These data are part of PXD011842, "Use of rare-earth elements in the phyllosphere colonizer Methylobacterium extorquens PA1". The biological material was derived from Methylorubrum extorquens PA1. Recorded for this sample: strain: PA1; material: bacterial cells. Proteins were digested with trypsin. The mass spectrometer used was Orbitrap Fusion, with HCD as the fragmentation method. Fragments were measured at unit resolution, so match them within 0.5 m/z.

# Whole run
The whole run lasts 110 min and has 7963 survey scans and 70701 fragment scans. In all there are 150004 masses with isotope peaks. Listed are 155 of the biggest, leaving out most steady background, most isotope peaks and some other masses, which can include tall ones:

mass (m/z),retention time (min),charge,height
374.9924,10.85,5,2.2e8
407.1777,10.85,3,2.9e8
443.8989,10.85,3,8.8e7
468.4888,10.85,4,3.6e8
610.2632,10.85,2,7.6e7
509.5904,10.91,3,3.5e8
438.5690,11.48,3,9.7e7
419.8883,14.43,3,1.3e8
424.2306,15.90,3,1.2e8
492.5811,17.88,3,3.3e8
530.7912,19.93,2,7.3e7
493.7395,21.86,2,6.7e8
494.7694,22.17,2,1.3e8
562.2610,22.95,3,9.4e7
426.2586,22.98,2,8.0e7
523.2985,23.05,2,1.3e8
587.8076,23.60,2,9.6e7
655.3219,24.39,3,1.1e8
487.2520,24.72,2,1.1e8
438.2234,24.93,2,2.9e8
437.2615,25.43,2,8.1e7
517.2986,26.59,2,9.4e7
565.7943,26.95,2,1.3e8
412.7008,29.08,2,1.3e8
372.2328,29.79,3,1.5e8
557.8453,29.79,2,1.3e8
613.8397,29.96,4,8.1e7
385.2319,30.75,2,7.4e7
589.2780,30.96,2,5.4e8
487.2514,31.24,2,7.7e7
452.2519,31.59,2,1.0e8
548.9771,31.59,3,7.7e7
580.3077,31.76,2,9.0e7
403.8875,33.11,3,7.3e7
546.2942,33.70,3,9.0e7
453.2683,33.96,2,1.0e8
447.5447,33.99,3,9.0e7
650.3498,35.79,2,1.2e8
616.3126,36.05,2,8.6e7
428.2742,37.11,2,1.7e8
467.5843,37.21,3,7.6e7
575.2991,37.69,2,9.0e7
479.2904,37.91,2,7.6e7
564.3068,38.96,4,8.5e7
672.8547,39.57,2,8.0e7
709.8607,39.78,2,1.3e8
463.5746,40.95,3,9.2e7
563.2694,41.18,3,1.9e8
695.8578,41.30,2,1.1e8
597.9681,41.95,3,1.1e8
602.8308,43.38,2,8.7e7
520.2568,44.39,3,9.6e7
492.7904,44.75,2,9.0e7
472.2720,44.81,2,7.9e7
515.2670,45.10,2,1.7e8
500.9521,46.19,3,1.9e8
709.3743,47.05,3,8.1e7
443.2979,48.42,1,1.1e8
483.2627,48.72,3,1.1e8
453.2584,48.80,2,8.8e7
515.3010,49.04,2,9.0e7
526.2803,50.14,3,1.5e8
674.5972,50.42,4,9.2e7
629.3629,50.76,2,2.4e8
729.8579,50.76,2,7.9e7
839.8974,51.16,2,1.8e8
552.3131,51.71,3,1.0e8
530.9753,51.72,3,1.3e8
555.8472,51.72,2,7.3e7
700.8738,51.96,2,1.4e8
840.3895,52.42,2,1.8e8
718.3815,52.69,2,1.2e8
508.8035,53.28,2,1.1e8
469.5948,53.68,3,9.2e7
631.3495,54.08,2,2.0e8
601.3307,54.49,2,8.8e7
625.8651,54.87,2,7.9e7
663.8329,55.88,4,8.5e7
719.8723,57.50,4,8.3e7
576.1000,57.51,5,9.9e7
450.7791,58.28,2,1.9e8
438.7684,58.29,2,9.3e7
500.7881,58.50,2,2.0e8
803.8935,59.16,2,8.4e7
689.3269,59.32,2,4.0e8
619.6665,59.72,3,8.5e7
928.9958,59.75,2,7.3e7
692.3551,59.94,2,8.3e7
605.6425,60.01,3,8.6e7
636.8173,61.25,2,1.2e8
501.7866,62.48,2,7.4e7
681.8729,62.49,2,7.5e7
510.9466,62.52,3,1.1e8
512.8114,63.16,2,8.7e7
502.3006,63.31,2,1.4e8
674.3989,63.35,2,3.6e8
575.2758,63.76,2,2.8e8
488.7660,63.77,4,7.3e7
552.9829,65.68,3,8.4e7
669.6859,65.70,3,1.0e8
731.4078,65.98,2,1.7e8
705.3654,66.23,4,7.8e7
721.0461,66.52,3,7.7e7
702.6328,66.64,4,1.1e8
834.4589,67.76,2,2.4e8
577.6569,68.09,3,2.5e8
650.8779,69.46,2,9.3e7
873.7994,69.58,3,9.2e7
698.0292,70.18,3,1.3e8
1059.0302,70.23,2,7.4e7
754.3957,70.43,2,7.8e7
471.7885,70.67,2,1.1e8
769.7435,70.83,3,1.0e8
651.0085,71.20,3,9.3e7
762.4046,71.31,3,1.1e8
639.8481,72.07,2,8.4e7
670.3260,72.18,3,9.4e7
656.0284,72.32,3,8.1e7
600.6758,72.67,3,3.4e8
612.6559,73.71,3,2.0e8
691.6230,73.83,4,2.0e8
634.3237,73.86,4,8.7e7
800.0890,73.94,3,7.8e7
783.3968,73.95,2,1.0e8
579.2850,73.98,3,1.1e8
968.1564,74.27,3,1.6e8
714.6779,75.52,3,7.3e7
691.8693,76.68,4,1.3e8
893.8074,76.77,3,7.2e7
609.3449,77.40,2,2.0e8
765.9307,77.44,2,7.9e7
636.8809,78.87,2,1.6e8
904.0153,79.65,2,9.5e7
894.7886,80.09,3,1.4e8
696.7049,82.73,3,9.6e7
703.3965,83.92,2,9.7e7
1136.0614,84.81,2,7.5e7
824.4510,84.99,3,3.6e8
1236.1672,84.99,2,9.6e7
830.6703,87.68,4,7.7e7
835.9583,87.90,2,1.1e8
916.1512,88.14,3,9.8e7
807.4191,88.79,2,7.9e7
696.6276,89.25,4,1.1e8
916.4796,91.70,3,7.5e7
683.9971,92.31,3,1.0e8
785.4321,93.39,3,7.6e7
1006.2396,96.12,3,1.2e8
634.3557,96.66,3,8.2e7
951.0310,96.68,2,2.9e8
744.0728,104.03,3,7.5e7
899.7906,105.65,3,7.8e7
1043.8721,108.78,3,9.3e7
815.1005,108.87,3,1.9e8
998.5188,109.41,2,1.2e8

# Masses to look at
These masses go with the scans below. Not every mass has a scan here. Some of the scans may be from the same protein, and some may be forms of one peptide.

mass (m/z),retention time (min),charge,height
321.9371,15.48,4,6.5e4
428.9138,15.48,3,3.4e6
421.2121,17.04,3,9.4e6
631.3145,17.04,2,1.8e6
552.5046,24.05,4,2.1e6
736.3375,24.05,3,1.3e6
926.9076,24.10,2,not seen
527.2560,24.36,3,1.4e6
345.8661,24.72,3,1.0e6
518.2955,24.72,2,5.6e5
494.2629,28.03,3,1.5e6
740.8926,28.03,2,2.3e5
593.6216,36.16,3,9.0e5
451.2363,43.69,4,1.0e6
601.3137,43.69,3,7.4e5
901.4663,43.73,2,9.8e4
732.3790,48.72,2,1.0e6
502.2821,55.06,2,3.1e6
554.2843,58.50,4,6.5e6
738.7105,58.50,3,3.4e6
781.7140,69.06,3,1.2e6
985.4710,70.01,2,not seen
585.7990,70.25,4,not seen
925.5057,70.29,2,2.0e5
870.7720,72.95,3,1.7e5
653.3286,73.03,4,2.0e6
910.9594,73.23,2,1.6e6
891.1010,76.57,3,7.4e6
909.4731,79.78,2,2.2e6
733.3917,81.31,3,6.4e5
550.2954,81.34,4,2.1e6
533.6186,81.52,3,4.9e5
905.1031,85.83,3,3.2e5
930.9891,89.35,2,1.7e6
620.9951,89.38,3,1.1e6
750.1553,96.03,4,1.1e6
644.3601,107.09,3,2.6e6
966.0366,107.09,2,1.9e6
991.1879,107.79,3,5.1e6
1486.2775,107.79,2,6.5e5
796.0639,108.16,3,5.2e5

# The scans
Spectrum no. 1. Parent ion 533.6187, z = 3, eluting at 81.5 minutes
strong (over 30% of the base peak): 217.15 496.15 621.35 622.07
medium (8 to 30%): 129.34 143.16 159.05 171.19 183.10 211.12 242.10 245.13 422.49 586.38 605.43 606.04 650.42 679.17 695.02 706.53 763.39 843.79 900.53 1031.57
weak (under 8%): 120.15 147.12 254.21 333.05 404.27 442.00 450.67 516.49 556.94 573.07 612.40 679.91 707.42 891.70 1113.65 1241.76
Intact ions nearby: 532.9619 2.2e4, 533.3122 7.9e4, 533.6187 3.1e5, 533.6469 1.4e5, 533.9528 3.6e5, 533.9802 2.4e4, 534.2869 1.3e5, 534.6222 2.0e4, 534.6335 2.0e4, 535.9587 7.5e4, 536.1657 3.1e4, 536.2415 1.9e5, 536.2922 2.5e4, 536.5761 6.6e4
Peak labels:
| m/z | ion |
|---|---|
| 147.12 | y1 +K |
| 333.05 | y2 +W |
| 650.42 | y5 +DTT |
| 763.39 | y6 +I |
| 900.53 | y7 +H |
| 450.67 | y7++ |
| 1031.57 | y8 +M |
| 516.49 | y8++ |
| 573.07 | y9++ +L |
| 1241.76 | y10 +P |
| 621.35 | y10++ |
| 695.02 | y11++ +F |
| 496.15 | y12+++ +P |
| 211.12 | b2 +LP |
| 442.00 | y7-H2O++ |
| 612.40 | y10-H2O++ |
| 183.10 | a2 |
| 120.15 | Imm-F |
| 159.05 | Imm-W |
Peptide matches:
  LPFPLMHIDTTWK - 99%
From: Sulfate adenylyltransferase subunit 2 (cysD, A9W4X2, Methylorubrum extorquens)

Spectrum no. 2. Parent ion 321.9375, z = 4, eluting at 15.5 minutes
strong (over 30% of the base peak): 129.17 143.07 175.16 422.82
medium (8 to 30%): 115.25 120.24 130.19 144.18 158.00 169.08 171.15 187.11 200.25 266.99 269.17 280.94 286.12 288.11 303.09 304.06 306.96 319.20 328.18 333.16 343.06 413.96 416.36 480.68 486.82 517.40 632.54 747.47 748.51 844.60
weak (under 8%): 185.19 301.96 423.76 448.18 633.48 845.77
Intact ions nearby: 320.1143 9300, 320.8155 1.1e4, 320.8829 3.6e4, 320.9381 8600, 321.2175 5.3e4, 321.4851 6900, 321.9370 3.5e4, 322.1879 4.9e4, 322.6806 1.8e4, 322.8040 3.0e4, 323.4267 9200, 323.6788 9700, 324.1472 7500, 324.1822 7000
Peak labels:
| m/z | ion |
|---|---|
| 175.16 | y1 +R |
| 416.36 | y3 +IK |
| 517.40 | y4 +T |
| 632.54 | y5 +D |
| 747.47 | y6 +D |
| 844.60 | y7 +P |
| 422.82 | y7++ |
| 486.82 | y8++ +K |
| 171.15 | b2 +GL |
| 413.96 | y7-H2O++ |
| 143.07 | a2 |
| 633.48 | y5 isotope |
| 748.51 | y6 isotope |
| 845.77 | y7 isotope |
Peptide matches:
  GLAAKPDDTIKR - 99%
From: Photosystem reaction center subunit H (BK022_23265, A0A1S1P1D8, Methylorubrum extorquens)

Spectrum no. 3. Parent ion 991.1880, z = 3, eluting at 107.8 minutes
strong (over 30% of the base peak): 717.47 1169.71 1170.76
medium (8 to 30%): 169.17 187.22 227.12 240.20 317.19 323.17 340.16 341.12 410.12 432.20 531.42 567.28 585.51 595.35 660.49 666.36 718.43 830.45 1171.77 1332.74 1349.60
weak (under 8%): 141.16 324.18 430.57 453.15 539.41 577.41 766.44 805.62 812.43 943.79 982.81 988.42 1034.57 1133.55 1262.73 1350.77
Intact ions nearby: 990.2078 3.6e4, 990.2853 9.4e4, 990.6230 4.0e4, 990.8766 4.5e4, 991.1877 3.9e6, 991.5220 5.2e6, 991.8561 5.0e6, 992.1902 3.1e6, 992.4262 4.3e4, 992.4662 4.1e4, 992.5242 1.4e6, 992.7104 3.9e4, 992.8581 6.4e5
Peak labels:
| m/z | ion |
|---|---|
| 317.19 | y3 +AAR |
| 531.42 | y5 +TL |
| 660.49 | y6 +E |
| 717.47 | y7 +G |
| 830.45 | y8 +I |
| 943.79 | y9 +I |
| 1169.71 | y11 +PE |
| 585.51 | y11++ |
| 432.20 | b4 |
| 595.35 | b5 +Y |
| 805.62 | b7 +PL |
| 1034.57 | b10 +TGA |
| 1133.55 | b11 +V |
| 1349.60 | b13 +ES |
| 577.41 | b5-H2O |
| 187.22 | a2 |
| 567.28 | a5 or b11++ |
| 718.43 | y7 isotope |
| 1170.76 | y11 isotope |
Peptide matches:
  TLGC[Carbamidomethyl]YPLTGAVESPAATLPEIIGETLAAR - 99%
From: Sulfate adenylyltransferase subunit 2 (cysD, A9W4X2, Methylorubrum extorquens)

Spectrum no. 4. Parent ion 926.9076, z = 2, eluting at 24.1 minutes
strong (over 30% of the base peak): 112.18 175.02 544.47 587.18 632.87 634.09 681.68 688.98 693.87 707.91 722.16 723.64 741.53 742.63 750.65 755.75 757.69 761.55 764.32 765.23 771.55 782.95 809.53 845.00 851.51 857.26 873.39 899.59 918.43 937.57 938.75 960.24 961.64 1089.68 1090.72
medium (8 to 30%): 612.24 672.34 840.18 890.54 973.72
Peak labels:
| m/z | ion |
|---|---|
| 761.55 | y6 |
| 890.54 | y7 +E |
| 961.64 | y8 +A |
| 1089.68 | y9 +K |
| 764.32 | b7 |
| 175.02 | b2 or y1 |
| 840.18 | y14++ or b15++ |
| 1090.72 | y9 isotope |
Peptide matches:
  SSDTDEEKAEEIQESR - 90%
From: Photosystem reaction center subunit H (BK022_23265, A0A1S1P1D8, Methylorubrum extorquens)

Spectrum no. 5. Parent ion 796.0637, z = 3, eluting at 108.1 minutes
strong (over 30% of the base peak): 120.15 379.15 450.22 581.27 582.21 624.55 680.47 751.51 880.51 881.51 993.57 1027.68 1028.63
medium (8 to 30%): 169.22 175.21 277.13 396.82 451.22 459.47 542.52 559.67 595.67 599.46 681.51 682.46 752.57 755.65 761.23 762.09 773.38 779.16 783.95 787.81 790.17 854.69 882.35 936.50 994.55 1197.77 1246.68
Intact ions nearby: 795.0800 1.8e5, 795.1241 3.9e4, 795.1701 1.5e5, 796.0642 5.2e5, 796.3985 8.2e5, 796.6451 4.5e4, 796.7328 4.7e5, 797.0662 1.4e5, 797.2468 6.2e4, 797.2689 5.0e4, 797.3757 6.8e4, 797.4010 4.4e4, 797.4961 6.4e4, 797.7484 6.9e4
Peak labels:
| m/z | ion |
|---|---|
| 175.21 | y1 +R |
| 379.15 | y3 +FG |
| 450.22 | y4 +A |
| 581.27 | y5 +M |
| 680.47 | y6 +V |
| 751.51 | y7 +A |
| 880.51 | y8 +E |
| 1027.68 | y9 +F |
| 1197.77 | y11 +GL |
| 599.46 | y11++ |
| 773.38 | b7 |
| 936.50 | b8 +Y |
| 993.57 | b9 +G |
| 595.67 | b11++ +PV |
| 1246.68 | b12 +G |
| 169.22 | b2-NH3 |
| 790.17 | prec-H2O+++ |
| 120.15 | Imm-F |
| 451.22 | y4 isotope |
| 582.21 | y5 isotope |
| 681.51 | y6 isotope |
| 752.57 | y7 isotope |
| 881.51 | y8 isotope |
| 994.55 | b9 isotope |
Peptide matches:
  KGDETELYGPVGLFEAVMAFGR - 99%
From: DNA gyrase subunit B (gyrB, A0A2N9ARK0, Methylorubrum extorquens)

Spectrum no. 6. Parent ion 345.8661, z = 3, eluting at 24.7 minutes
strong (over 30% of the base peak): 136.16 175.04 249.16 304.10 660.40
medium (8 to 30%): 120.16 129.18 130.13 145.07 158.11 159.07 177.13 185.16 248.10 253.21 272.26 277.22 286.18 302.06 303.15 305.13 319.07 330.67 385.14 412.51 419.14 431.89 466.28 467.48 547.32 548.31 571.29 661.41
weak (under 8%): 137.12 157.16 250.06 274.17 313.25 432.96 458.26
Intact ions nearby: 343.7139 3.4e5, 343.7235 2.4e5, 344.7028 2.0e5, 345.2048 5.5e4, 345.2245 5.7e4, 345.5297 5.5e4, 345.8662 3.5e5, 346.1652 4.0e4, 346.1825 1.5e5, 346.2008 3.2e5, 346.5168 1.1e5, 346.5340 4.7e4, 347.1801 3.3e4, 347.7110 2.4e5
Peak labels:
| m/z | ion |
|---|---|
| 175.04 | y1 +R |
| 304.10 | y2 +E |
| 419.14 | y3 +D |
| 547.32 | y4 +K |
| 274.17 | y4++ |
| 660.40 | y5 +L |
| 330.67 | y5++ |
| 412.51 | y6++ +Y |
| 157.16 | y1-H2O |
| 185.16 | a2 |
| 136.16 | Imm-Y |
| 548.31 | y4 isotope |
| 661.41 | y5 isotope |
Peptide matches:
  VLYLKDER - 99%
From: DNA gyrase subunit B (gyrB, A0A2N9ARK0, Methylorubrum extorquens)

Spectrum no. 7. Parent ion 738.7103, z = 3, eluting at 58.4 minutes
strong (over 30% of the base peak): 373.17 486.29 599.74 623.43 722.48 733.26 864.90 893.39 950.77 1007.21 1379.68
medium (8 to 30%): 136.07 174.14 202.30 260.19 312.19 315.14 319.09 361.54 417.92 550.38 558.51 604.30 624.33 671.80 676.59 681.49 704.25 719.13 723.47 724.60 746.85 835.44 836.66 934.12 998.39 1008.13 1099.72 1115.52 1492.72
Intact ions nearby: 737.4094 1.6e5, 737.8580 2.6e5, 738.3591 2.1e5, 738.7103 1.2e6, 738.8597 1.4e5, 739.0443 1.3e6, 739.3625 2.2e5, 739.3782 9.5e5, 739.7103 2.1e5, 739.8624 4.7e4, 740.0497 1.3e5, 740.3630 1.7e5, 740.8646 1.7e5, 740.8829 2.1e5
Peak labels:
| m/z | ion |
|---|---|
| 373.17 | y3 +PTR |
| 486.29 | y4 +L |
| 623.43 | y5 +H |
| 312.19 | y5++ |
| 722.48 | y6 +V |
| 835.44 | y7 +I |
| 1099.72 | y9 +TY |
| 550.38 | y9++ |
| 893.39 | y15++ |
| 950.77 | y16++ +D |
| 1007.21 | y17++ +I |
| 671.80 | y17+++ |
| 202.30 | b2 +NS |
| 315.14 | b3 +I |
| 1115.52 | b10 |
| 558.51 | b10++ |
| 1379.68 | b12 +TY |
| 1492.72 | b13 +I |
| 746.85 | b13++ |
| 864.90 | b15++ +VH |
| 599.74 | b11-H2O++ |
| 681.49 | b12-H2O++ |
| 174.14 | a2 |
| 136.07 | Imm-Y |
| 624.33 | y5 isotope |
| 723.47 | y6 isotope |
Peptide matches:
  NSIDIDREGDTYIVHLPTR - 99%
From: SPOR domain-containing protein (TK0001_2629, A0A2N9APD2, Methylorubrum extorquens) (or a close relative)

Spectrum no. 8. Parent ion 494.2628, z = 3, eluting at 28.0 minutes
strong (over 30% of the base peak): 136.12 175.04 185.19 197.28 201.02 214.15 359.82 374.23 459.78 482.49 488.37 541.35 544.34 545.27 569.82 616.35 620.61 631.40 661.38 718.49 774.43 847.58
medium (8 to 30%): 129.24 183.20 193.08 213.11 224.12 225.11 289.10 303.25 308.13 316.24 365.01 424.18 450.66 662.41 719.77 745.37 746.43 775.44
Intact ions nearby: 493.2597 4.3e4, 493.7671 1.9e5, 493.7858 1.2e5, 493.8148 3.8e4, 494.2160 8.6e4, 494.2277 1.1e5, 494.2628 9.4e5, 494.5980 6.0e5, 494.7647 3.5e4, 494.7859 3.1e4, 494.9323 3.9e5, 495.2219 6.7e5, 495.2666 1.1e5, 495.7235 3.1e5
Peak labels:
| m/z | ion |
|---|---|
| 175.04 | y1 +R |
| 303.25 | y2 +K |
| 374.23 | y3 +A |
| 544.34 | y5 +GI |
| 631.40 | y6 +S |
| 316.24 | y6++ |
| 718.49 | y7 +S |
| 359.82 | y7++ |
| 847.58 | y8 +E |
| 424.18 | y8++ |
| 459.78 | y9++ +A |
| 541.35 | y10++ +Y |
| 569.82 | y11++ +G |
| 620.61 | y12++ +T |
| 224.12 | b2-H2O |
| 616.35 | b6-H2O |
| 745.37 | b7-H2O |
| 214.15 | a2 |
| 488.37 | prec-H2O+++ |
| 136.12 | Imm-Y |
Peptide matches:
  QLTGYAESSGIAKR - 99%
From: DNA gyrase subunit B (gyrB, A0A2N9ARK0, Methylorubrum extorquens)

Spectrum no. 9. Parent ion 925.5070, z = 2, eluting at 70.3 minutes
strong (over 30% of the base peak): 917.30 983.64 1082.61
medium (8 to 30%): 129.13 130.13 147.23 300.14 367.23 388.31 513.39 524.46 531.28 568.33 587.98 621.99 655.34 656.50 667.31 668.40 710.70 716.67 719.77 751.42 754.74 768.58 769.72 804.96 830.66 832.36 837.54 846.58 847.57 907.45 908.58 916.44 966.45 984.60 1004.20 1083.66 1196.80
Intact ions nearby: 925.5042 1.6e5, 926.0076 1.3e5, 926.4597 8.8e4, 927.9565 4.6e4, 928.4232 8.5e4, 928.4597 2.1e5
Peak labels:
| m/z | ion |
|---|---|
| 147.23 | y1 +K |
| 388.31 | y4 +GLA |
| 846.58 | y8 |
| 983.64 | y9 +H |
| 1082.61 | y10 +V |
| 719.77 | y13++ +ELI |
| 300.14 | b3 +ELG |
| 655.34 | b6 +LEL |
| 768.58 | b7 +I |
| 129.13 | y1-H2O |
| 966.45 | y9-NH3 |
| 524.46 | b5-H2O |
| 916.44 | prec-H2O++ |
| 984.60 | y9 isotope |
| 1083.66 | y10 isotope |
Peptide matches:
  ELGLELIVHTNQDGLAK - 99%
From: Sulfate adenylyltransferase subunit 2 (cysD, A9W4X2, Methylorubrum extorquens)

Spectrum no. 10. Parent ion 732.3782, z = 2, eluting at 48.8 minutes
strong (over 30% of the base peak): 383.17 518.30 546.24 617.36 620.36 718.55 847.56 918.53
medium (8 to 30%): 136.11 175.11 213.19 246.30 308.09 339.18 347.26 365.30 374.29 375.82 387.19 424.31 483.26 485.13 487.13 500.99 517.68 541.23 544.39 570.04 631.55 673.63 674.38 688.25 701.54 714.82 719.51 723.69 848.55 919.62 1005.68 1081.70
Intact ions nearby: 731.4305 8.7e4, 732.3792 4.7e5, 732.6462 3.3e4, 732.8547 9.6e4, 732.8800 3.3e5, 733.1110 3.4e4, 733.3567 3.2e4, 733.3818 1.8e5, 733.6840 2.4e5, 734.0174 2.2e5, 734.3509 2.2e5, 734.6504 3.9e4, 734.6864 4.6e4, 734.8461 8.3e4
Against scan 8, the neutral mass is about 17.02 Da lighter. The peaks in common include that scan's y5, y6, y7, y8, y8++, y10++, y11++ and y12++.
Peak labels:
| m/z | ion |
|---|---|
| 175.11 | y1 +R |
| 374.29 | y3 +AK |
| 544.39 | y5 +GI |
| 631.55 | y6 +S |
| 718.55 | y7 +S |
| 847.56 | y8 +E |
| 424.31 | y8++ |
| 918.53 | y9 +A |
| 1081.70 | y10 +Y |
| 541.23 | y10++ |
| 570.04 | y11++ +G |
| 620.36 | y12++ +T |
| 383.17 | b4 |
| 546.24 | b5 +Y |
| 617.36 | b6 +A |
| 365.30 | b4-H2O |
| 518.30 | a5 |
| 723.69 | prec-H2O++ |
| 136.11 | Imm-Y |
| 719.51 | y7 isotope |
| 848.55 | y8 isotope |
| 919.62 | y9 isotope |
Peptide matches:
  [Gln->pyro-Glu]-QLTGYAESSGIAKR - 99%
From: DNA gyrase subunit B (gyrB, A0A2N9ARK0, Methylorubrum extorquens)

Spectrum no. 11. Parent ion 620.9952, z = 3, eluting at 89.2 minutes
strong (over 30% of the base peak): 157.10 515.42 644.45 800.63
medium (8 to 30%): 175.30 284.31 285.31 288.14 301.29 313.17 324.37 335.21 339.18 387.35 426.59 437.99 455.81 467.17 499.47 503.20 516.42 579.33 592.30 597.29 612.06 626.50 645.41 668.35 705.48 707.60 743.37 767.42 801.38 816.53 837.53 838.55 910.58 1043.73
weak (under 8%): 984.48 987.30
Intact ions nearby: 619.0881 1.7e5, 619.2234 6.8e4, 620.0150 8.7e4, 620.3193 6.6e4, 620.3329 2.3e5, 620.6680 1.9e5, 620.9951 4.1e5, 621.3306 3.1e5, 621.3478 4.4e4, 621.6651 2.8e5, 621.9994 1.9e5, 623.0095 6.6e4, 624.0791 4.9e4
Peak labels:
| m/z | ion |
|---|---|
| 175.30 | y1 +R |
| 288.14 | y2 +L |
| 387.35 | y3 +V |
| 515.42 | y5 +GA |
| 644.45 | y6 +E |
| 743.37 | y7 +V |
| 800.63 | y8 +G |
| 1043.73 | y10 +DQ |
| 592.30 | b5 |
| 705.48 | b6 +L |
| 467.17 | b8++ +ID |
| 157.10 | a2 or y1-H2O |
| 626.50 | y6-H2O or y12-H2O++ |
| 516.42 | y5 isotope |
| 645.41 | y6 isotope |
Peptide matches:
  ALEDYLIDQGVEGAVLR - 99%
From: DNA gyrase subunit B (gyrB, A0A2N9ARK0, Methylorubrum extorquens)

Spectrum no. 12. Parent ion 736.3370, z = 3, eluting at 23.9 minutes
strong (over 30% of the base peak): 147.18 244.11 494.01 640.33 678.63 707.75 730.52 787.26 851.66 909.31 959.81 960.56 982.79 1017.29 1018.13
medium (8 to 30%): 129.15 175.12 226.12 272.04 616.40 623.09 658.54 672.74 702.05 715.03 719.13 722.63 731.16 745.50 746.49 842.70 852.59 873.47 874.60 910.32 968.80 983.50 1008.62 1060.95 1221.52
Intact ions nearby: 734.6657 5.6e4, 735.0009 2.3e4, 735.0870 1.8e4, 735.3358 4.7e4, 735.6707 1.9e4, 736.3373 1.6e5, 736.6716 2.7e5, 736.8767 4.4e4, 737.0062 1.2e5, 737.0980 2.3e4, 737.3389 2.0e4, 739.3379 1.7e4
Peak labels:
| m/z | ion |
|---|---|
| 147.18 | y1 +K |
| 244.11 | y2 +P |
| 616.40 | y5 +SRE |
| 745.50 | y6 +E |
| 873.47 | y7 +Q |
| 494.01 | y8++ +I |
| 623.09 | y10++ +EE |
| 658.54 | y11++ +A |
| 722.63 | y12++ +K |
| 787.26 | y13++ +E |
| 851.66 | y14++ +E |
| 909.31 | y15++ +D |
| 959.81 | y16++ +T |
| 640.33 | y16+++ |
| 1017.29 | y17++ +D |
| 678.63 | y17+++ |
| 1060.95 | y18++ +S |
| 707.75 | y18+++ |
| 175.12 | b2 +SS |
| 1221.52 | b11 |
| 982.79 | b17++ |
| 129.15 | y1-H2O |
| 226.12 | y2-H2O |
| 842.70 | y14-H2O++ |
| 272.04 | b3-H2O |
| 730.52 | prec-H2O+++ |
| 874.60 | y7 isotope |
Peptide matches:
  SSDTDEEKAEEIQESREPK - 99%
From: Photosystem reaction center subunit H (BK022_23265, A0A1S1P1D8, Methylorubrum extorquens)

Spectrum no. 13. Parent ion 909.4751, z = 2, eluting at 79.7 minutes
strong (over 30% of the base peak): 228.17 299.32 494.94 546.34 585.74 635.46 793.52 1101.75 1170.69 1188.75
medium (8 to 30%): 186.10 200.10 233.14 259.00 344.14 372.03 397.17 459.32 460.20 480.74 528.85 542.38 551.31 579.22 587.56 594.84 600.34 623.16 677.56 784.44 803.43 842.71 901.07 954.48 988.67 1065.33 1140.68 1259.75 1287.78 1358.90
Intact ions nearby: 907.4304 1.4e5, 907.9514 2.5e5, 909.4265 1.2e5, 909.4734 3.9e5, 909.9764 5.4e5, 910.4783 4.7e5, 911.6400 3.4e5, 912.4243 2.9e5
Peak labels:
| m/z | ion |
|---|---|
| 233.14 | y2 +DV |
| 546.34 | b4 |
| 803.43 | b6 +QE |
| 988.67 | b8 +NA |
| 494.94 | b8++ |
| 1101.75 | b9 +L |
| 1188.75 | b10 +S |
| 1287.78 | b11 +V |
| 1358.90 | b12 +A |
| 793.52 | b14++ +NL |
| 1170.69 | b10-H2O |
| 1259.75 | a11 |
Peptide matches:
  REFIQENALSVANLDV - 99%
From: DNA gyrase subunit B (gyrB, A0A2N9ARK0, Methylorubrum extorquens)

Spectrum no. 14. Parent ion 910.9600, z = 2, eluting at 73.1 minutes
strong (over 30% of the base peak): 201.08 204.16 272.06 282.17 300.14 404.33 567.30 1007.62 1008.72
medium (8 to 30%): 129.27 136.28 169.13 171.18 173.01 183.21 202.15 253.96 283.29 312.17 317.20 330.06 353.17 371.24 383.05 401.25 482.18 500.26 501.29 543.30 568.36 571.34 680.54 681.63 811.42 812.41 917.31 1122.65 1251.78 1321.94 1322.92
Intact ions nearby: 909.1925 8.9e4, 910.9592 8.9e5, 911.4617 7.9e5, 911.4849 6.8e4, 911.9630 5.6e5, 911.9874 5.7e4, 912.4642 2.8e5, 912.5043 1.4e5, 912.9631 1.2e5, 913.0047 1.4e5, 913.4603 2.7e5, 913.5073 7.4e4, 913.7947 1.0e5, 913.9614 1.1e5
Peak labels:
| m/z | ion |
|---|---|
| 204.16 | y2 +GK |
| 317.20 | y3 +I |
| 404.33 | y4 +S |
| 567.30 | y5 +Y |
| 680.54 | y6 +L |
| 811.42 | y7 +M |
| 1007.62 | y9 +PV |
| 201.08 | b2 +EA |
| 300.14 | b3 +V |
| 371.24 | b4 +A |
| 500.26 | b5 +E |
| 571.34 | b6 +A |
| 183.21 | b2-H2O |
| 282.17 | b3-H2O |
| 353.17 | b4-H2O |
| 482.18 | b5-H2O |
| 173.01 | a2 |
| 272.06 | a3 |
| 543.30 | a6 |
| 136.28 | Imm-Y |
| 568.36 | y5 isotope |
| 1008.72 | y9 isotope |
Peptide matches:
  EAVAEAENPVMLYSIGK - 99%
From: Sulfate adenylyltransferase subunit 2 (cysD, A9W4X2, Methylorubrum extorquens)

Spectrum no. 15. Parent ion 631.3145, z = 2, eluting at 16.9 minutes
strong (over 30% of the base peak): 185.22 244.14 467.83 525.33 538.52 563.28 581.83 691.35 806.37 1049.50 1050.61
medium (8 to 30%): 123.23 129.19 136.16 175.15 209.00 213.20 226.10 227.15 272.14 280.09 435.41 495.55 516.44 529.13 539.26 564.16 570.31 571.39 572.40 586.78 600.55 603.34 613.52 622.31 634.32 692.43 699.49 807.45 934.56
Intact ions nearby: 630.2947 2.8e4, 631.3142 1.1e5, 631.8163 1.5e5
Peak labels:
| m/z | ion |
|---|---|
| 175.15 | y1 +R |
| 435.41 | y3 +ME |
| 563.28 | y5 +GA |
| 634.32 | y6 +A |
| 691.35 | y7 +G |
| 806.37 | y8 +D |
| 934.56 | y9 +K |
| 467.83 | y9++ |
| 1049.50 | y10 +D |
| 525.33 | y10++ |
| 581.83 | y11++ +I |
| 213.20 | b2 +VI |
| 571.39 | b5 +DKD |
| 699.49 | b7 +GA |
| 516.44 | y10-H2O++ |
| 185.22 | a2 |
| 622.31 | prec-H2O++ |
| 564.16 | y5 isotope |
| 692.43 | y7 isotope |
| 807.45 | y8 isotope |
| 1050.61 | y10 isotope |
Peptide matches:
  VIDKDGAGAMER - 99%
From: Sulfate adenylyltransferase subunit 2 (cysD, A9W4X2, Methylorubrum extorquens)

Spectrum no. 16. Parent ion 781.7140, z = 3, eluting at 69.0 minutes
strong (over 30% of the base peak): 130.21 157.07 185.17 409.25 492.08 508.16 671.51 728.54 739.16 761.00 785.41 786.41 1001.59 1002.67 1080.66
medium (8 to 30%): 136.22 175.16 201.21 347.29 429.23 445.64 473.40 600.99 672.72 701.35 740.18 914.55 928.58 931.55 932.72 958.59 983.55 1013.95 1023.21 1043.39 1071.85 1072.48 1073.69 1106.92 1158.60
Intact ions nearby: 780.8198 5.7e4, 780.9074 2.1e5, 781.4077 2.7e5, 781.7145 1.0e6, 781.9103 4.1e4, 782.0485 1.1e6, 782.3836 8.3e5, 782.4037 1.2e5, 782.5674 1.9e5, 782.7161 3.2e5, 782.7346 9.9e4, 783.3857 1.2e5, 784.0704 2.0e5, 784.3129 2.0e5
Peak labels:
| m/z | ion |
|---|---|
| 175.16 | y1 +R |
| 409.25 | y3 +FS |
| 508.16 | y4 +V |
| 728.54 | y6 +GY |
| 785.41 | y7 +G |
| 914.55 | y8 +E |
| 1001.59 | y9 +S |
| 1072.48 | y10 +A |
| 185.17 | b2 +IA |
| 429.23 | b4 +DE |
| 983.55 | y9-H2O |
| 157.07 | a2 or y1-H2O |
| 600.99 | y12++ or b11++ |
| 671.51 | y5 or b6 |
| 136.22 | Imm-Y |
| 786.41 | y7 isotope |
Peptide matches:
  IADEIEKGWTGAASEGGYVFSR - 99%
From: DNA gyrase subunit B (gyrB, A0A2N9ARK0, Methylorubrum extorquens)

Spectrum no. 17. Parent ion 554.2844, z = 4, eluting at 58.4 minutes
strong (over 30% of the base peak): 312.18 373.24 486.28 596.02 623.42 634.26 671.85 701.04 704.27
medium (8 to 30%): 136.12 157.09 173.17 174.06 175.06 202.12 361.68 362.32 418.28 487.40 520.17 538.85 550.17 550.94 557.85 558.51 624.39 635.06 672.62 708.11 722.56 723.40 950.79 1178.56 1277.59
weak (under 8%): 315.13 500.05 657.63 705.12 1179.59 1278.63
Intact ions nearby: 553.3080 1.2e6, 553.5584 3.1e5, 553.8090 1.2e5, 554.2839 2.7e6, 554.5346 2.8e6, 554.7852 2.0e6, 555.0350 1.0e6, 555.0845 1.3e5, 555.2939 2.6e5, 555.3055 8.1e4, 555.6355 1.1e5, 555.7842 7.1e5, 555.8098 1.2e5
Same neutral mass as scan 7, in a different charge state and at about the same time. The peaks in common include scan 7's b10++, y3, y4, y5, y5++, y6, y16++ and y17+++.
Peak labels:
| m/z | ion |
|---|---|
| 373.24 | y3 +PTR |
| 486.28 | y4 +L |
| 623.42 | y5 +H |
| 312.18 | y5++ |
| 722.56 | y6 +V |
| 418.28 | y7++ +I |
| 500.05 | y8++ +Y |
| 701.04 | y12++ |
| 596.02 | y15+++ +IDR |
| 950.79 | y16++ +D |
| 634.26 | y16+++ |
| 671.85 | y17+++ +I |
| 202.12 | b2 +NS |
| 315.13 | b3 +I |
| 558.51 | b10++ |
| 157.09 | y1-H2O |
| 174.06 | a2 |
| 136.12 | Imm-Y |
| 487.40 | y4 isotope |
| 624.39 | y5 isotope |
| 723.40 | y6 isotope |
Peptide matches:
  NSIDIDREGDTYIVHLPTR - 85%
From: SPOR domain-containing protein (TK0001_2629, A0A2N9APD2, Methylorubrum extorquens) (or a close relative)

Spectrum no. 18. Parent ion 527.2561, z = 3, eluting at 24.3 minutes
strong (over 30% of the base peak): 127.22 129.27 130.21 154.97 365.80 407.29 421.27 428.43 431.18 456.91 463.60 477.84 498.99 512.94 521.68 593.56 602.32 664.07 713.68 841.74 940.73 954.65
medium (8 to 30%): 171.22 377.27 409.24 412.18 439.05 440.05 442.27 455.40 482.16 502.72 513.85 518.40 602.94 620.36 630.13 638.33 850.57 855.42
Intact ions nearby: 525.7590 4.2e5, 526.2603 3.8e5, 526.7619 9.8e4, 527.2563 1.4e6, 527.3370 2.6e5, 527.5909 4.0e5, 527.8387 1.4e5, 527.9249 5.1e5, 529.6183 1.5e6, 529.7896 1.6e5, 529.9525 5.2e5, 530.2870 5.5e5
Peak labels:
| m/z | ion |
|---|---|
| 377.27 | y3 +VMK |
| 365.80 | y6++ +HTD |
| 620.36 | y11++ |
| 664.07 | y12++ +S |
| 713.68 | y13++ +V |
| 154.97 | b2 +GP |
| 171.22 | b4++ +VS |
| 850.57 | b9 |
| 602.32 | b12++ +HTD |
Peptide matches:
  GPVSHGSEVHTDVMK - 99%
From: Sulfate adenylyltransferase subunit 2 (cysD, A9W4X2, Methylorubrum extorquens)

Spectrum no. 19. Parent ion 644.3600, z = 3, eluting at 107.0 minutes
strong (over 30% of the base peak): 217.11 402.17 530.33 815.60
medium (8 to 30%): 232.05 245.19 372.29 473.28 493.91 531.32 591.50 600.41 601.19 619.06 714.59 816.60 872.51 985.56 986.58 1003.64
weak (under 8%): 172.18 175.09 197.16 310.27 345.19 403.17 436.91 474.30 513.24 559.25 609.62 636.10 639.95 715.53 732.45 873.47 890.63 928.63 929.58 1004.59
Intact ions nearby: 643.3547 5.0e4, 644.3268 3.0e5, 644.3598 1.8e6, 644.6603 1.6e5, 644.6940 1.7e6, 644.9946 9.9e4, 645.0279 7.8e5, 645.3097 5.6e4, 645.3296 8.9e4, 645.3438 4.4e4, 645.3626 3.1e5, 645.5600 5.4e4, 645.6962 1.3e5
Peak labels:
| m/z | ion |
|---|---|
| 175.09 | y1 +R |
| 232.05 | y2 +G |
| 345.19 | y3 +I |
| 402.17 | y4 +G |
| 473.28 | y5 +A |
| 530.33 | y6 +G |
| 714.59 | y8 +AL |
| 815.60 | y9 +T |
| 928.63 | y10 +I |
| 245.19 | b2 +ML |
| 732.45 | b7 |
| 890.63 | b9 +GT |
| 1003.64 | b10 +L |
| 609.62 | b12++ +IT |
| 872.51 | b9-H2O |
| 985.56 | b10-H2O |
| 636.10 | b13-H2O++ |
| 217.11 | a2 |
| 591.50 | y13-H2O++ or a6 |
| 600.41 | y13++ or b12-H2O++ |
| 403.17 | y4 isotope |
| 474.30 | y5 isotope |
| 531.32 | y6 isotope |
| 715.53 | y8 isotope |
| 816.60 | y9 isotope |
| 873.47 | b9-H2O isotope |
| 929.58 | y10 isotope |
| 1004.59 | b10 isotope |
Peptide matches:
  MLSSAEIGTLITALGAGIGR - 99%
From: DNA gyrase subunit B (gyrB, A0A2N9ARK0, Methylorubrum extorquens)

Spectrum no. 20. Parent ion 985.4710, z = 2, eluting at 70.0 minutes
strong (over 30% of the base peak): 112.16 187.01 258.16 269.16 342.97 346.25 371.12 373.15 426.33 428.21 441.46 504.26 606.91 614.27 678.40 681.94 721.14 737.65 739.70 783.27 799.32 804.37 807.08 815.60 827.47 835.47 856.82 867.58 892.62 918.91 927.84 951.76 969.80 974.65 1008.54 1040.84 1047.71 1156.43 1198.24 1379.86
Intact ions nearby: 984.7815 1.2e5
Peak labels:
| m/z | ion |
|---|---|
| 804.37 | y6 |
| 1008.54 | y8 +GF |
| 892.62 | y15++ |
| 187.01 | b2 +DA |
| 258.16 | b3 +A |
| 371.12 | b4 +I |
| 799.32 | b8 |
Peptide matches:
  DAAIVLESYGFPDEC[Carbamidomethyl]KR - 99%
From: Photosystem reaction center subunit H (BK022_23265, A0A1S1P1D8, Methylorubrum extorquens)

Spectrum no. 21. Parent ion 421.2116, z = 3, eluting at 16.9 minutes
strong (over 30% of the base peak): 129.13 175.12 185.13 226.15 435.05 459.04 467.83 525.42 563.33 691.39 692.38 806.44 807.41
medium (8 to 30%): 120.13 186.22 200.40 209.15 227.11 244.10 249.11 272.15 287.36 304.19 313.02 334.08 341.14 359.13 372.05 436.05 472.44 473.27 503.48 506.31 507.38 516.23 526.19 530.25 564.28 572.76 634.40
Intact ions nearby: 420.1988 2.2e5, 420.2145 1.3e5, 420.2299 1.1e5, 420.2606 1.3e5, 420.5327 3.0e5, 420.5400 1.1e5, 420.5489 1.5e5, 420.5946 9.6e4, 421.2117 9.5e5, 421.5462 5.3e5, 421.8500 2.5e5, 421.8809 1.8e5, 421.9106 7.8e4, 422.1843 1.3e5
The same neutral mass as scan 15, in a different charge state and at about the same time. The peaks in common include that scan's y1, y5, y6, y7, y8, y9++ and y10++.
Peak labels:
| m/z | ion |
|---|---|
| 175.12 | y1 +R |
| 304.19 | y2 +E |
| 506.31 | y4 +AM |
| 563.33 | y5 +G |
| 634.40 | y6 +A |
| 691.39 | y7 +G |
| 806.44 | y8 +D |
| 467.83 | y9++ +K |
| 525.42 | y10++ +D |
| 185.13 | a2 |
| 564.28 | y5 isotope |
| 692.38 | y7 isotope |
| 807.41 | y8 isotope |
Peptide matches:
  VIDKDGAGAMER - 99%
From: Sulfate adenylyltransferase subunit 2 (cysD, A9W4X2, Methylorubrum extorquens)

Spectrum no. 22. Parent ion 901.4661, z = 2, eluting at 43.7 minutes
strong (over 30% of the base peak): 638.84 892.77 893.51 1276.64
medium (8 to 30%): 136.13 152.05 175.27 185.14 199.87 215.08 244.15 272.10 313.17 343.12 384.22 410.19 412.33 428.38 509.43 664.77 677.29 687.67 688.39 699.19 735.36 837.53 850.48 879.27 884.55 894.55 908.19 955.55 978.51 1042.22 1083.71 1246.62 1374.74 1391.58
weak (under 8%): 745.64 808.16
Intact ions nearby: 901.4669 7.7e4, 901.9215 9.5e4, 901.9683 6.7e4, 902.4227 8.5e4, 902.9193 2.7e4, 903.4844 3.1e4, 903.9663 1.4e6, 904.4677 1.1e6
Peak labels:
| m/z | ion |
|---|---|
| 175.27 | y1 +R |
| 677.29 | y7 |
| 955.55 | y9 +YD |
| 1083.71 | y10 +K |
| 1246.62 | y11 +Y |
| 1374.74 | y12 +K |
| 745.64 | y13++ +D |
| 837.53 | y15++ +AL |
| 199.87 | b2 +QA |
| 313.17 | b3 +L |
| 428.38 | b4 +D |
| 343.12 | y4-NH3 |
| 410.19 | b4-H2O |
| 892.77 | prec-H2O++ |
| 136.13 | Imm-Y |
Peptide matches:
  QALDKYKYDVAFGGAR - 99%
From: Sulfate adenylyltransferase subunit 2 (cysD, A9W4X2, Methylorubrum extorquens)

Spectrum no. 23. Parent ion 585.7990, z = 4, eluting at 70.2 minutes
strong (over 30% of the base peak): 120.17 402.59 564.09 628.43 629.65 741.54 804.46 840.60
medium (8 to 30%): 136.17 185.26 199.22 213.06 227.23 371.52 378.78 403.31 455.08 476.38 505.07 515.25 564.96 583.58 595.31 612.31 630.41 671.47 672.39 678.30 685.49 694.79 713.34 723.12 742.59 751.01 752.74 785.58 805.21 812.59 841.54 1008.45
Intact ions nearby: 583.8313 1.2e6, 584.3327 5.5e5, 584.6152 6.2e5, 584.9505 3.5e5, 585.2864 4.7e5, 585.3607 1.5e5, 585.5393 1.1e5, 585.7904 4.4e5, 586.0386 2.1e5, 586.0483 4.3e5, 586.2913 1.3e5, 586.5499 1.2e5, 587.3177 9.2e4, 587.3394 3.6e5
Relative to scan 20, the neutral mass is about 370.24 Da heavier. Recurring here: that scan's y6 and y8. Moved by the same mass: scan 20's b3 to 628.43 (b6 here), b4 to 741.54 (b7 here).
Peak labels:
| m/z | ion |
|---|---|
| 804.46 | y6 |
| 476.38 | y7++ +F |
| 1008.45 | y8 +G |
| 505.07 | y8++ |
| 694.79 | y11++ +ESY |
| 751.01 | y12++ +L |
| 628.43 | b6 |
| 741.54 | b7 +I |
| 840.60 | b8 +V |
| 723.12 | b19+++ |
| 685.49 | y11-H2O++ |
| 812.59 | a8 |
| 371.52 | b7++ or b3 |
| 120.17 | Imm-F |
| 136.17 | Imm-Y |
| 742.59 | b7 isotope |
Peptide matches:
  TLRDAAIVLESYGFPDEC[Carbamidomethyl]KR - 99%
From: Photosystem reaction center subunit H (BK022_23265, A0A1S1P1D8, Methylorubrum extorquens)

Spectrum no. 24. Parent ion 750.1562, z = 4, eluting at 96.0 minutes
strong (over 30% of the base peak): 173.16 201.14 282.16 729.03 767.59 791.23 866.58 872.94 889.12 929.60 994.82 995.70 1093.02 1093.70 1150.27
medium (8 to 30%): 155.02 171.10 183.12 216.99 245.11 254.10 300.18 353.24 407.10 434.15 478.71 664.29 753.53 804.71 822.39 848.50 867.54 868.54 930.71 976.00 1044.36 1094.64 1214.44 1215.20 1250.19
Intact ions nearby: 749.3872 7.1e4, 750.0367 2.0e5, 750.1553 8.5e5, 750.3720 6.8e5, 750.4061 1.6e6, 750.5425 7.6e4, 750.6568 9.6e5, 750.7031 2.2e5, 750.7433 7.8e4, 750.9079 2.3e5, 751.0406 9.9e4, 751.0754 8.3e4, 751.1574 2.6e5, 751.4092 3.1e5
Peak labels:
| m/z | ion |
|---|---|
| 791.23 | y15++ |
| 872.94 | y16++ +Y |
| 994.82 | y18++ +ML |
| 1044.36 | y19++ +V |
| 1093.02 | y20++ +P |
| 729.03 | y20+++ |
| 1214.44 | y22++ +EN |
| 201.14 | b2 +EA |
| 300.18 | b3 +V |
| 183.12 | b2-H2O |
| 282.16 | b3-H2O |
| 353.24 | b4-H2O |
| 173.16 | a2 |
Peptide matches:
  EAVAEAENPVMLYSIGKDSSVLLHLALK - 90%
From: Sulfate adenylyltransferase subunit 2 (cysD, A9W4X2, Methylorubrum extorquens)

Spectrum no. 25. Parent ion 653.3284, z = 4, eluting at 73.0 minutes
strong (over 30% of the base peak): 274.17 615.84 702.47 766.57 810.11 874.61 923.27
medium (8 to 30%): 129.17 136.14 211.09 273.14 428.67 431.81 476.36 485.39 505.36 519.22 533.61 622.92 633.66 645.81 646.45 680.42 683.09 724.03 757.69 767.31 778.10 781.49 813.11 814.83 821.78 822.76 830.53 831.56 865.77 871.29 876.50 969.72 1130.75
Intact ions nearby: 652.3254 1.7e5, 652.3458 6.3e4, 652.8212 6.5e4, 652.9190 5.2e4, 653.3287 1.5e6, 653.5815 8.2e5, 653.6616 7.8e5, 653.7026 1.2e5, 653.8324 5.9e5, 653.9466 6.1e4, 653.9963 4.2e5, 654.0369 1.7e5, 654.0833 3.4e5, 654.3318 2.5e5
Peak labels:
| m/z | ion |
|---|---|
| 274.17 | y2 +VR |
| 273.14 | y4++ +RD |
| 874.61 | y7 +TLD |
| 645.81 | y10++ +WET |
| 702.47 | y11++ +L |
| 766.57 | y12++ +Q |
| 830.53 | y13++ +Q |
| 865.77 | y14++ +A |
| 519.22 | b5 |
| 476.36 | b9++ |
| 813.11 | b21+++ |
| 136.14 | Imm-Y |
Peptide matches:
  YKGLGEMTAQQLWETTLDRDVR - 90%
From: DNA gyrase subunit B (gyrB, A0A2N9ARK0, Methylorubrum extorquens)

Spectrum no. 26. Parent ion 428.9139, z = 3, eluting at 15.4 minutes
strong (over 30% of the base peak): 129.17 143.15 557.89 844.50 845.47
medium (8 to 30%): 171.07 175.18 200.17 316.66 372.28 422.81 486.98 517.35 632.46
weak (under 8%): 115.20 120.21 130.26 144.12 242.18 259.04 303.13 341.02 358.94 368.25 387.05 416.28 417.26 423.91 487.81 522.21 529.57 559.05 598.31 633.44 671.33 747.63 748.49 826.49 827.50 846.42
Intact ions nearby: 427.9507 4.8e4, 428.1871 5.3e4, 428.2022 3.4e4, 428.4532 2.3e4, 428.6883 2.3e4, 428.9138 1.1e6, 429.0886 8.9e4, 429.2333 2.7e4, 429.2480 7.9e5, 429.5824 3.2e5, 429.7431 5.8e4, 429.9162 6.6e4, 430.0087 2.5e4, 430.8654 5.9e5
Same neutral mass as scan 2, at another charge and at about the same time. Recurring here: scan 2's b2, y1, y3, y4, y5, y7, y7++ and y8++.
Peak labels:
| m/z | ion |
|---|---|
| 175.18 | y1 +R |
| 303.13 | y2 +K |
| 416.28 | y3 +I |
| 517.35 | y4 +T |
| 632.46 | y5 +D |
| 316.66 | y5++ |
| 844.50 | y7 +PD |
| 422.81 | y7++ |
| 486.98 | y8++ +K |
| 557.89 | y10++ +AA |
| 372.28 | y10+++ |
| 171.07 | b2 +GL |
| 242.18 | b3 +A |
| 826.49 | y7-H2O |
| 143.15 | a2 |
| 633.44 | y5 isotope |
| 845.47 | y7 isotope |
Peptide matches:
  GLAAKPDDTIKR - 99%
From: Photosystem reaction center subunit H (BK022_23265, A0A1S1P1D8, Methylorubrum extorquens)

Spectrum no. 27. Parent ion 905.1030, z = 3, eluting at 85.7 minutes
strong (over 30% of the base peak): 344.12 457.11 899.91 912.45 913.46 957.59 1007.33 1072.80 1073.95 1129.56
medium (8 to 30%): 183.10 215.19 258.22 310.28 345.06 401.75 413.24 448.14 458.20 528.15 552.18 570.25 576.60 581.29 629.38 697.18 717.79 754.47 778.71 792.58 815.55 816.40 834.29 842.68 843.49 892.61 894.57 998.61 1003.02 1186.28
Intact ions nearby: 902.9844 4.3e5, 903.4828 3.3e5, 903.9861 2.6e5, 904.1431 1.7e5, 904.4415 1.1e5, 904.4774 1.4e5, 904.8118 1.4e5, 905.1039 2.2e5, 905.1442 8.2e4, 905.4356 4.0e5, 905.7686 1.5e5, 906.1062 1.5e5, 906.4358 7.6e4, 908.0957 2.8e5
Peak labels:
| m/z | ion |
|---|---|
| 528.15 | y4 |
| 629.38 | y5 +T |
| 912.45 | y8 +PGE |
| 842.68 | y14++ |
| 899.91 | y15++ +D |
| 957.59 | y16++ +D |
| 1007.33 | y17++ +V |
| 1072.80 | y18++ +M |
| 344.12 | b3 +[Carbamyl]-DGQ |
| 457.11 | b4 +L |
| 570.25 | b5 +I |
| 413.24 | y3-H2O |
| 552.18 | b5-H2O |
| 892.61 | b15-H2O++ |
| 458.20 | b4 isotope |
Peptide matches:
  [Carbamyl]-DGQLIMVDDERFPLEPGETPQQR - 75%
From: Sulfate adenylyltransferase subunit 2 (cysD, A9W4X2, Methylorubrum extorquens), if the peptide is right

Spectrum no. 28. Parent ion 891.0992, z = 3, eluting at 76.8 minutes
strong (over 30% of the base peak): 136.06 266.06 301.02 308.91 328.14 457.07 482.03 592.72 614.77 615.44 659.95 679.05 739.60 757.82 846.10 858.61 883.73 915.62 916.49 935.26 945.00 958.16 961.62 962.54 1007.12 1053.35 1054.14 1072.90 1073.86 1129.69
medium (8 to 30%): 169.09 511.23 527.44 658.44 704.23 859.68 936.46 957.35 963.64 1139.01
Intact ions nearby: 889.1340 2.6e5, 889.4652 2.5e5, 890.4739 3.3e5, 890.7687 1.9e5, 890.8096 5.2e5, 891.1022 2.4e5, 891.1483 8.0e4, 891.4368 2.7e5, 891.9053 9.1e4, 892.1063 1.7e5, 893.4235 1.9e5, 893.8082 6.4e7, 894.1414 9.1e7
Peak labels:
| m/z | ion |
|---|---|
| 1007.12 | y17++ |
| 1072.90 | y18++ +M |
| 301.02 | b3 +DGQ |
| 527.44 | b5 +LI |
| 658.44 | b6 +M |
| 511.23 | y4-NH3 |
| 957.35 | b17++ or y16++ |
Peptide matches:
  DGQLIMVDDERFPLEPGETPQQR isolated at M+1 - 40%
From: Sulfate adenylyltransferase subunit 2 (cysD, A9W4X2, Methylorubrum extorquens), if the peptide is right

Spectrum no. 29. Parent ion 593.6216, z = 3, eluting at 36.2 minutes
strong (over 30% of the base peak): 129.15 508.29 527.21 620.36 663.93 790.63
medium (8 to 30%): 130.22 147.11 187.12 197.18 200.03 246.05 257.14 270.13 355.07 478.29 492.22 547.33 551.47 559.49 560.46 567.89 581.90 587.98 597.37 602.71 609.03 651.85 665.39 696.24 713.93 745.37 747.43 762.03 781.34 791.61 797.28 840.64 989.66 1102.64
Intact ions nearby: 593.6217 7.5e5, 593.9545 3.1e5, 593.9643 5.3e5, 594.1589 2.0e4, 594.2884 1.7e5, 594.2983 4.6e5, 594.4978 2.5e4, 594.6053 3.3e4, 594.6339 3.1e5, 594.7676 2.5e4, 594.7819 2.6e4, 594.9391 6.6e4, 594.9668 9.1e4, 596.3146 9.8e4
Peak labels:
| m/z | ion |
|---|---|
| 147.11 | y1 +K |
| 492.22 | y4 +DVM |
| 1102.64 | y10 |
| 620.36 | y11++ +H |
| 663.93 | y12++ +S |
| 762.03 | y14++ +PV |
| 508.29 | y14+++ |
| 790.63 | y15++ +G |
| 527.21 | y15+++ |
| 200.03 | b2 +[Carbamyl]-GV |
| 257.14 | b3 +G |
| 129.15 | y1-H2O |
| 587.98 | prec-H2O+++ |
Peptide matches:
  [Carbamyl]-GVGPVSHGSEVHTDVMK - 35%
From: Sulfate adenylyltransferase subunit 2 (cysD, A9W4X2, Methylorubrum extorquens), if the peptide is right

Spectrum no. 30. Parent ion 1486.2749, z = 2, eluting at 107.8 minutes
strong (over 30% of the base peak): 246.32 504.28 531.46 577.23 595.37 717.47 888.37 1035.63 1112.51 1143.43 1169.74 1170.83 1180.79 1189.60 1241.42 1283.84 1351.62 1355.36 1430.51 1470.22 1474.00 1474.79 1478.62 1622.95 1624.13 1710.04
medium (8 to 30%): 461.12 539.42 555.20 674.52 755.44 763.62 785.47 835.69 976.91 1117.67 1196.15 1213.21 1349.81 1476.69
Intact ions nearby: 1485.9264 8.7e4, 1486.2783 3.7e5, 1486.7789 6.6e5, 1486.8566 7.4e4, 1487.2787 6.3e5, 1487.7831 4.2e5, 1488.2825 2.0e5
Same neutral mass as scan 3, at another charge and at about the same time. Shared peaks include that scan's b5, b13, y5, y7 and y11.
Peak labels:
| m/z | ion |
|---|---|
| 246.32 | y2 +AR |
| 531.46 | y5 +TLA |
| 717.47 | y7 +GE |
| 1169.74 | y11 |
| 763.62 | y15++ |
| 1622.95 | y16 +P |
| 1710.04 | y17 +S |
| 1189.60 | y24++ |
| 595.37 | b5 |
| 1349.81 | b13 |
| 577.23 | b5-H2O |
| 674.52 | b6-H2O |
| 1170.83 | y11 isotope |
| 1624.13 | y16 isotope |
Peptide matches:
  TLGC[Carbamidomethyl]YPLTGAVESPAATLPEIIGETLAAR - 90%
From: Sulfate adenylyltransferase subunit 2 (cysD, A9W4X2, Methylorubrum extorquens)

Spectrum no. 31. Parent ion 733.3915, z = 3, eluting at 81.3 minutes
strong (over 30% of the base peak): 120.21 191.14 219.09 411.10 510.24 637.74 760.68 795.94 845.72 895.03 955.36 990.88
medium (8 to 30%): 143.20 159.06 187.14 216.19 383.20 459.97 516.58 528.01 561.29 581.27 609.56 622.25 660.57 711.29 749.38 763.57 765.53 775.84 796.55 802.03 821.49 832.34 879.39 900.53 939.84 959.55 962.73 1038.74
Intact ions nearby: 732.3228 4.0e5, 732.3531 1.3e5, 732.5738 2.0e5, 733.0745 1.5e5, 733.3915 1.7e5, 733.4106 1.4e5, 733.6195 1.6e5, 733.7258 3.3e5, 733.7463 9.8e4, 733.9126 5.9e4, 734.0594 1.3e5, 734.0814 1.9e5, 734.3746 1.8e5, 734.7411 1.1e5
Compared with scan 1, the neutral mass is about 599.32 Da heavier. Shared peaks include that scan's y6, y7 and y8++.
Peak labels:
| m/z | ion |
|---|---|
| 763.57 | y6 |
| 900.53 | y7 +H |
| 516.58 | y8++ +M |
| 955.36 | y16++ |
| 990.88 | y17++ +A |
| 219.09 | b2 +AF |
| 528.01 | b10++ |
| 832.34 | b15++ |
| 191.14 | a2 |
| 120.21 | Imm-F |
| 159.06 | Imm-W |
Peptide matches:
  AFAPGRLPFPLMHIDTTWK - 90%
From: Sulfate adenylyltransferase subunit 2 (cysD, A9W4X2, Methylorubrum extorquens)

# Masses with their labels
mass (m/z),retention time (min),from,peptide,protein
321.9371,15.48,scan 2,GLAAKPDDTIKR,Photosystem reaction center subunit H (A0A1S1P1D8)
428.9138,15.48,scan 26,GLAAKPDDTIKR,Photosystem reaction center subunit H (A0A1S1P1D8)
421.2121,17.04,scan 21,VIDKDGAGAMER,cysD
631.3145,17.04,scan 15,VIDKDGAGAMER,cysD
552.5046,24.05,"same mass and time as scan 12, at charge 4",SSDTDEEKAEEIQESREPK,Photosystem reaction center subunit H (A0A1S1P1D8)
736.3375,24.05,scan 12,SSDTDEEKAEEIQESREPK,Photosystem reaction center subunit H (A0A1S1P1D8)
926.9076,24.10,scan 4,SSDTDEEKAEEIQESR,Photosystem reaction center subunit H (A0A1S1P1D8)
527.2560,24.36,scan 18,GPVSHGSEVHTDVMK,cysD
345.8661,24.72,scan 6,VLYLKDER,gyrB
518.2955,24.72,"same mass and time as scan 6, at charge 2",VLYLKDER,gyrB
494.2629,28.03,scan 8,QLTGYAESSGIAKR,gyrB
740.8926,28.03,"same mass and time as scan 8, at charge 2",QLTGYAESSGIAKR,gyrB
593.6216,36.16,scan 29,[Carbamyl]-GVGPVSHGSEVHTDVMK (only a guess),"cysD, if the peptide is right"
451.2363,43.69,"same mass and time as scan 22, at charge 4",QALDKYKYDVAFGGAR,cysD
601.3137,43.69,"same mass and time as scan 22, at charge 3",QALDKYKYDVAFGGAR,cysD
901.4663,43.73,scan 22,QALDKYKYDVAFGGAR,cysD
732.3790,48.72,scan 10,[Gln->pyro-Glu]-QLTGYAESSGIAKR,gyrB
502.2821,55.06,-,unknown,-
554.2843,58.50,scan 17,NSIDIDREGDTYIVHLPTR,SPOR domain-containing protein (A0A2N9APD2) (or a close relative)
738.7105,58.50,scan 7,NSIDIDREGDTYIVHLPTR,SPOR domain-containing protein (A0A2N9APD2) (or a close relative)
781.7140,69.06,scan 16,IADEIEKGWTGAASEGGYVFSR,gyrB
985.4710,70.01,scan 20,DAAIVLESYGFPDEC[Carbamidomethyl]KR,Photosystem reaction center subunit H (A0A1S1P1D8)
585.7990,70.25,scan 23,TLRDAAIVLESYGFPDEC[Carbamidomethyl]KR,Photosystem reaction center subunit H (A0A1S1P1D8)
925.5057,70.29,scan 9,ELGLELIVHTNQDGLAK,cysD
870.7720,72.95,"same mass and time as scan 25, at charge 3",YKGLGEMTAQQLWETTLDRDVR,gyrB
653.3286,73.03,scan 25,YKGLGEMTAQQLWETTLDRDVR,gyrB
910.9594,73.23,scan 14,EAVAEAENPVMLYSIGK,cysD
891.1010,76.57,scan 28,DGQLIMVDDERFPLEPGETPQQR isolated at M+1 (only a guess),"cysD, if the peptide is right"
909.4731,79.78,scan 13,REFIQENALSVANLDV,gyrB
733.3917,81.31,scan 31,AFAPGRLPFPLMHIDTTWK,cysD
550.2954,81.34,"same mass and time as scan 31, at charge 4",AFAPGRLPFPLMHIDTTWK,cysD
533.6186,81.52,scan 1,LPFPLMHIDTTWK,cysD
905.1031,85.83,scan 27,[Carbamyl]-DGQLIMVDDERFPLEPGETPQQR (uncertain),"cysD, if the peptide is right"
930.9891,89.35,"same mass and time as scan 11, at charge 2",ALEDYLIDQGVEGAVLR,gyrB
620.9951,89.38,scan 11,ALEDYLIDQGVEGAVLR,gyrB
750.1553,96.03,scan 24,EAVAEAENPVMLYSIGKDSSVLLHLALK,cysD
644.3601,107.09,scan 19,MLSSAEIGTLITALGAGIGR,gyrB
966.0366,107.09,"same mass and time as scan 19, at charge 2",MLSSAEIGTLITALGAGIGR,gyrB
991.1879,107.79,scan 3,TLGC[Carbamidomethyl]YPLTGAVESPAATLPEIIGETLAAR,cysD
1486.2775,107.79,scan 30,TLGC[Carbamidomethyl]YPLTGAVESPAATLPEIIGETLAAR,cysD
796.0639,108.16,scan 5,KGDETELYGPVGLFEAVMAFGR,gyrB

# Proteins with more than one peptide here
- Scans 1, 3, 9, 14, 15, 18, 21, 22, 24, 30 and 31: 9 peptides of Sulfate adenylyltransferase subunit 2 (cysD, A9W4X2, Methylorubrum extorquens). These scans cover residues 29-75, 89-105, 108-122, 128-143, 255-283 and 291-302 of its 309 residues. Scans 27, 28 and 29 may belong here too.
- Scans 2, 4, 12, 20, 23 and 26: 5 peptides of Photosystem reaction center subunit H (BK022_23265, A0A1S1P1D8, Methylorubrum extorquens). These scans cover residues 53-72 and 79-109 of its 119 residues.
- Scans 5, 6, 8, 10, 11, 13, 16, 19 and 25: 8 peptides of DNA gyrase subunit B (gyrB, A0A2N9ARK0, Methylorubrum extorquens). These scans cover residues 304-317, 473-492, 560-584, 656-677, 721-742, 750-771 and 800-815 of its 815 residues.